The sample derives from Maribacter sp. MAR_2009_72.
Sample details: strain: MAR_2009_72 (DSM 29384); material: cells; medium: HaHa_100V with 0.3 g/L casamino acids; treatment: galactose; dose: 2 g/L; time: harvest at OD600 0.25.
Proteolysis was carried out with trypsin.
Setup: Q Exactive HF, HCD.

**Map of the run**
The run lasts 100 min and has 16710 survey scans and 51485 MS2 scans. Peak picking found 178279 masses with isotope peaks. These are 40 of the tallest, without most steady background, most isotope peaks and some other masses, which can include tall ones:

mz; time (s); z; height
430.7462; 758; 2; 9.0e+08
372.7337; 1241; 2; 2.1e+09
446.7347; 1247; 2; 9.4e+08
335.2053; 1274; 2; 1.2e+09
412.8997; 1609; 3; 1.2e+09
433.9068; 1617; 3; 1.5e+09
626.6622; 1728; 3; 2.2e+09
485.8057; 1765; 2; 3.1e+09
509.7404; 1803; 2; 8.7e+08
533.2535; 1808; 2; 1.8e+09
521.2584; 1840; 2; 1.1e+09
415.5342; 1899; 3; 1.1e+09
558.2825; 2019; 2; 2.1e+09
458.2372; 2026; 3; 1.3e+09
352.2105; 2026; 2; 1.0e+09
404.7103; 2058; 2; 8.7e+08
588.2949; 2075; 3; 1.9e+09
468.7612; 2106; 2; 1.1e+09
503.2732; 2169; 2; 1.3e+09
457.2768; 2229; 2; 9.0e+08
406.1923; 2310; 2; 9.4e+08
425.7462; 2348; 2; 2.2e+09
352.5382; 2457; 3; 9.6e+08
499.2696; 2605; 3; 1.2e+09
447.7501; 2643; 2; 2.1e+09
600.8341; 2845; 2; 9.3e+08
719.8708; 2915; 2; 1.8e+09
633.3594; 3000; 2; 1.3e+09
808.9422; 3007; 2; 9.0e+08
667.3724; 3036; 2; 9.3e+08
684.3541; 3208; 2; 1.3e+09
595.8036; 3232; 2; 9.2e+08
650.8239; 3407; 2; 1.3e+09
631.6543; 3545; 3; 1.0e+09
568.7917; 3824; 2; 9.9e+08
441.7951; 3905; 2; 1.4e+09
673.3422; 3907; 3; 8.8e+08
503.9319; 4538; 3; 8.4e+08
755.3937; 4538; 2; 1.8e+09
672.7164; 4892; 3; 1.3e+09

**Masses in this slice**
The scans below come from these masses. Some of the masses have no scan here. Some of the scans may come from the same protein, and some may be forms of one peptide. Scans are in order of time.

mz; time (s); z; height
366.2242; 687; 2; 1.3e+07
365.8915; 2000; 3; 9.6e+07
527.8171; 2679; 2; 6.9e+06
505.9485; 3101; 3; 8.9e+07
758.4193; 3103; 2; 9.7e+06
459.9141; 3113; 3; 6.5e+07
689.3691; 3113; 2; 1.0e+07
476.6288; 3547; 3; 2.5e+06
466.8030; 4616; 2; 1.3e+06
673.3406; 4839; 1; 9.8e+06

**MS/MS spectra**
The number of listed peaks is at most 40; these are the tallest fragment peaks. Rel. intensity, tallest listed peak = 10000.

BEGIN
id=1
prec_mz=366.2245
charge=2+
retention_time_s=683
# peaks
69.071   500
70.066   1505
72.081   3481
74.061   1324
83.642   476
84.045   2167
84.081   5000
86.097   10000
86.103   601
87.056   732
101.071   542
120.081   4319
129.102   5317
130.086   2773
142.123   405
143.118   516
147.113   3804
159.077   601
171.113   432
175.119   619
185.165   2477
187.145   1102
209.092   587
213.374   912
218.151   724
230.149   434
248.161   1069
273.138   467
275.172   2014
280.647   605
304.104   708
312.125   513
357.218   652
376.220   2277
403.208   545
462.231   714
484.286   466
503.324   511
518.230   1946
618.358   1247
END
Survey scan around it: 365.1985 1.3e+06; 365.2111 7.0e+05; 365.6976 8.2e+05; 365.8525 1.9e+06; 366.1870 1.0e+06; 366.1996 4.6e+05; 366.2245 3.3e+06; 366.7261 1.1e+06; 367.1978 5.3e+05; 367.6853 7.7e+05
Interpretation: KGAVQTK - 30%; or something else - 70%
Identified fragments:
y1 +K 147.113
y2 +T 248.161
y3 +Q 376.220
b5 484.286
y1-H2O 129.102
y1-NH3 130.086
y2-H2O 230.149
prec-H2O++ 357.218
imm(V) 72.081
imm(T) 74.061
imm(Q-NH3) 84.045
imm(K-NH3) 84.081
imm(Q) 101.071

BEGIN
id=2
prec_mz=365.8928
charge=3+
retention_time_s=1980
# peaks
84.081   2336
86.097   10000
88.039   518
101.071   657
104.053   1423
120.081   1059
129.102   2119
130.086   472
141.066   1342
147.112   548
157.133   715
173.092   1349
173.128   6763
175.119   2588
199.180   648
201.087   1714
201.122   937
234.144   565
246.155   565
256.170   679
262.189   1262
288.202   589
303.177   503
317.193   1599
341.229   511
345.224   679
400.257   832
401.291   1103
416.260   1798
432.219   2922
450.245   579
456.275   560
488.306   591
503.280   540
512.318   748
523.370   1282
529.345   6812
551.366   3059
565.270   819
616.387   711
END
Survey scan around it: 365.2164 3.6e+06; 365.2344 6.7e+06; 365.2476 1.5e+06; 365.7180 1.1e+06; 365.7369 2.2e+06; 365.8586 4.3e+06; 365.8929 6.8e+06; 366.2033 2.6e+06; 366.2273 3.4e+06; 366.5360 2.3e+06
Interpretation: ALRPLIDAAR - 99%
Source protein: CBS domain-containing protein (SAMN05192545_1909, A0ABY0UHX8, Maribacter dokdonensis)
Identified fragments:
y1 +R 175.119
y2 +A 246.155
y3 +A 317.193
y4 +D 432.219
y8++ 456.275
b3 +ALR 341.229
b5 +PL 551.366
a2 157.133
a5 523.370
imm(L/I) 86.097
imm(D) 88.039

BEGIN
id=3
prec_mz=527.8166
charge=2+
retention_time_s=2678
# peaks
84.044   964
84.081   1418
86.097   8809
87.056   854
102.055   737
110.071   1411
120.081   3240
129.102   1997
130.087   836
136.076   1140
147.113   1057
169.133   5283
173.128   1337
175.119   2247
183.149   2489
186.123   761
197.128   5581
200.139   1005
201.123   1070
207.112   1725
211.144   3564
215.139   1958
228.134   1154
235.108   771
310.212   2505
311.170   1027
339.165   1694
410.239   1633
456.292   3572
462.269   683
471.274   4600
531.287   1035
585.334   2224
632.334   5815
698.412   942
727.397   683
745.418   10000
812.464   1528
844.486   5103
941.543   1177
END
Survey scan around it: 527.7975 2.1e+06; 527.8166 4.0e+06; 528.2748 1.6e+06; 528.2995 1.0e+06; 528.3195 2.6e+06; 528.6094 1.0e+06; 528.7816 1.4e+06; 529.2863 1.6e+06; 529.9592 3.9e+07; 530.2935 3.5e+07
Interpretation: LPVLTENIR - 99%
Identified fragments:
y1 +R 175.119
y4 +ENI 531.287
y5 +T 632.334
y6 +L 745.418
y7 +V 844.486
y8 +P 941.543
y8++ 471.274
b2 +LP 211.144
b3 +V 310.212
y8-H2O++ 462.269
a2 183.149
int. PV-CO 169.133
int. PV 197.128
int. NI-CO 200.139
int. LT 215.139
int. NI 228.134
imm(E-H2O) 84.044
imm(L/I) 86.097
imm(N) 87.056
imm(E) 102.055

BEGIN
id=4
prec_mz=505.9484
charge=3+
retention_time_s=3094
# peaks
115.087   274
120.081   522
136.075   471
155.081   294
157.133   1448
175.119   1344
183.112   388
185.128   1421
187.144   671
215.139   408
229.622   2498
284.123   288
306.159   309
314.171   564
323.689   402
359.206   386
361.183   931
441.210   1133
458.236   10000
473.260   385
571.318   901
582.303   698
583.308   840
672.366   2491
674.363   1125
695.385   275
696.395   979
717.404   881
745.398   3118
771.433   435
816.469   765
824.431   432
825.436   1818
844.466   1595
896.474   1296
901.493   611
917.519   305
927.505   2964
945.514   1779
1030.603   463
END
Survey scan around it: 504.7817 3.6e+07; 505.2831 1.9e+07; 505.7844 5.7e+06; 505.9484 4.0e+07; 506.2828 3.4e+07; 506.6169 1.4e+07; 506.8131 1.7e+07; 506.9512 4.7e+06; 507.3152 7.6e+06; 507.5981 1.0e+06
Interpretation: AALRDFAVTIPGER - 99%
Identified fragments:
y1 +R 175.119
y3 +GE 361.183
y4 +P 458.236
y4++ 229.622
y5 +I 571.318
y6 +T 672.366
y7 +V 771.433
b6 674.363
b7 +A 745.398
b8 +V 844.466
b9 +T 945.514
b9++ 473.260
y4-NH3 441.210
b9-H2O 927.505
a2 115.087
a7 717.404
a8 816.469
a9 917.519
int. PG 155.081
int. AL-CO 157.133
int. AL 185.128
int. TI-CO 187.144
int. TI 215.139
int. PGE 284.123
imm(F) 120.081

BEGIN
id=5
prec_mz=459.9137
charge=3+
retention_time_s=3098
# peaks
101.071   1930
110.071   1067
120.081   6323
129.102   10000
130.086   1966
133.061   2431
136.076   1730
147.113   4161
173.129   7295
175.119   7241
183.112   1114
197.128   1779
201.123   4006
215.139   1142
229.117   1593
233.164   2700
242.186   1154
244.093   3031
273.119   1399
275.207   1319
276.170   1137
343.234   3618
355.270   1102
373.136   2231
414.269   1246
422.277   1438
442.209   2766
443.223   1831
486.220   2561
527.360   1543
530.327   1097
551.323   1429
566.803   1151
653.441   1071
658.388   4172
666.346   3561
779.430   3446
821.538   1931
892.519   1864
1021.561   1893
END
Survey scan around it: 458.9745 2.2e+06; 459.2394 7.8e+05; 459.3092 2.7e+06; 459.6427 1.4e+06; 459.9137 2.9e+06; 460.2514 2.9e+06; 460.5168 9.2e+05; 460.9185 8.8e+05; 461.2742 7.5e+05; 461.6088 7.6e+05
Interpretation: IDQELLDEFKK - 99%
Identified fragments:
y1 +K 147.113
y2 +K 275.207
y3 +F 422.277
y4 +E 551.323
y5 +D 666.346
y6 +L 779.430
y7 +L 892.519
y8 +E 1021.561
b2 +ID 229.117
b4 +QE 486.220
y1-H2O 129.102
y1-NH3 130.086
y9-NH3++ 566.803
a2 201.123
int. DQE 373.136
imm(Q) 101.071
imm(F) 120.081

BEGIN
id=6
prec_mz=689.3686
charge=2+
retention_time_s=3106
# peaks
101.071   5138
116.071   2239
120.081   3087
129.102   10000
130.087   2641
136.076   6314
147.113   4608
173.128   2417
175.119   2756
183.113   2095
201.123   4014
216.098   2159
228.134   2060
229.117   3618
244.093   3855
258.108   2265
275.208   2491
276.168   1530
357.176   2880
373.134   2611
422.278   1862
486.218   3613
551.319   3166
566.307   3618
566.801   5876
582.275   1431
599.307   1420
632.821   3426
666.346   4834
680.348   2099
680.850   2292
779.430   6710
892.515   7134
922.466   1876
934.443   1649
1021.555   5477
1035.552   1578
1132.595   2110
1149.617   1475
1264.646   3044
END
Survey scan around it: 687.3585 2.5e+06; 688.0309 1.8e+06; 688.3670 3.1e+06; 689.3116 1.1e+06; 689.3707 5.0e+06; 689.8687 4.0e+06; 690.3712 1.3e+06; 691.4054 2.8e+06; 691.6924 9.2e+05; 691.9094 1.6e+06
Same neutral mass as scan 5, in a different charge state and at about the same time. The peaks in common include scan 5's y1, y2, y3, y4, y5, y6, y7 and y8.
Interpretation: IDQELLDEFKK - 99%
Identified fragments:
y1 +K 147.113
y2 +K 275.208
y3 +F 422.278
y4 +E 551.319
y5 +D 666.346
y6 +L 779.430
y7 +L 892.515
y8 +E 1021.555
y9 +Q 1149.617
y10 +D 1264.646
y10++ 632.821
b2 +ID 229.117
b3 +Q 357.176
b4 +E 486.218
b5 +L 599.307
y1-H2O 129.102
y1-NH3 130.087
y9-NH3 1132.595
y9-H2O++ 566.307
y9-NH3++ 566.801
b5-NH3 582.275
a2 201.123
prec-NH3++ 680.850
int. DQ-CO 216.098
int. DQ 244.093
int. QE 258.108
int. DQE 373.134
imm(Q) 101.071
imm(F) 120.081

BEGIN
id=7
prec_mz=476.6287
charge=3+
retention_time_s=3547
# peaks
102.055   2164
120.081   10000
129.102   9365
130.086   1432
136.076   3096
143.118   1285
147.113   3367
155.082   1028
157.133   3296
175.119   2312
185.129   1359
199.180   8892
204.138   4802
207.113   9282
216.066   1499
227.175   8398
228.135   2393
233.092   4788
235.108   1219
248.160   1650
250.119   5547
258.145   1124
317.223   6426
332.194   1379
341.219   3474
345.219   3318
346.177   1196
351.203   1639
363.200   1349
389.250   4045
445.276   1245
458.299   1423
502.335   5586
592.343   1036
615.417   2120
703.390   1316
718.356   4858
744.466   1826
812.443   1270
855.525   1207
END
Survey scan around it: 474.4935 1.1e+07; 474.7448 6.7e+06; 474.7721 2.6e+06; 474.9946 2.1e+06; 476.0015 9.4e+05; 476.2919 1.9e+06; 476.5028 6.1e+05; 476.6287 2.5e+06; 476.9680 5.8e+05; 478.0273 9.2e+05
Interpretation: AIKEIQELITLR selected as M+1 - 99%
Source protein: CBS domain-containing protein (SAMN05192545_1909, A0ABY0UHX8, Maribacter dokdonensis)
Identified fragments:
y1 +R 175.119
y3 +TL 389.250
y4 +I 502.335
y5 +L 615.417
y6 +E 744.466
b2 +AI 185.129
b7 812.443
a2 157.133
imm(E) 102.055

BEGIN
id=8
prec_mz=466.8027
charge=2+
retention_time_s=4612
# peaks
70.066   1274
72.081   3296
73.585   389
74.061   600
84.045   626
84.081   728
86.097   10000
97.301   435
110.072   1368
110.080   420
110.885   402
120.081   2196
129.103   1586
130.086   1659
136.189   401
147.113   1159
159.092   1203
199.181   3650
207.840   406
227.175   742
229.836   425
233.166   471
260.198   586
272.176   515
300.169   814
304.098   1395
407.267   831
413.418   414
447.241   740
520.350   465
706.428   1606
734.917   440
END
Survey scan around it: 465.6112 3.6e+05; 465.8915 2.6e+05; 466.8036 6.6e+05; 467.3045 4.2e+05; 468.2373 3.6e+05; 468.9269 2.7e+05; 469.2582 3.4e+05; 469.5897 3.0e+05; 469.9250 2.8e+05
Interpretation: LLWLFLK - 90%
Identified fragments:
y1 +K 147.113
y2 +L 260.198
y3 +F 407.267
y4 +L 520.350
y5 +W 706.428
b2 +LL 227.175
y1-H2O 129.103
y1-NH3 130.086
a2 199.181
int. LW-CO 272.176
int. LW 300.169
int. WLF 447.241
imm(K-NH3) 84.081
imm(L/I) 86.097
imm(F) 120.081
imm(W) 159.092

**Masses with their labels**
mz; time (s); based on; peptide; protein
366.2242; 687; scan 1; KGAVQTK (only a guess); -
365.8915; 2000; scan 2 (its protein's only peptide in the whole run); ALRPLIDAAR; CBS domain-containing protein (A0ABY0UHX8) (rests on one peptide)
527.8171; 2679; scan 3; LPVLTENIR; -
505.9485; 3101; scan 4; AALRDFAVTIPGER; -
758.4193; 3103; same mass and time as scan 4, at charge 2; AALRDFAVTIPGER; -
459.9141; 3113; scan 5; IDQELLDEFKK; -
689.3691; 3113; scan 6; IDQELLDEFKK; -
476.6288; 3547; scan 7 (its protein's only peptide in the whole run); AIKEIQELITLR selected as M+1; CBS domain-containing protein (A0ABY0UHX8) (rests on one peptide)
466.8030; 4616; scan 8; LLWLFLK; -
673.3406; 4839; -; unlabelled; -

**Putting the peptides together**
- Scans 2 and 7: 2 peptides of CBS domain-containing protein (SAMN05192545_1909, A0ABY0UHX8, Maribacter dokdonensis). These scans cover residues 532-541 and 620-631 of its 639 residues.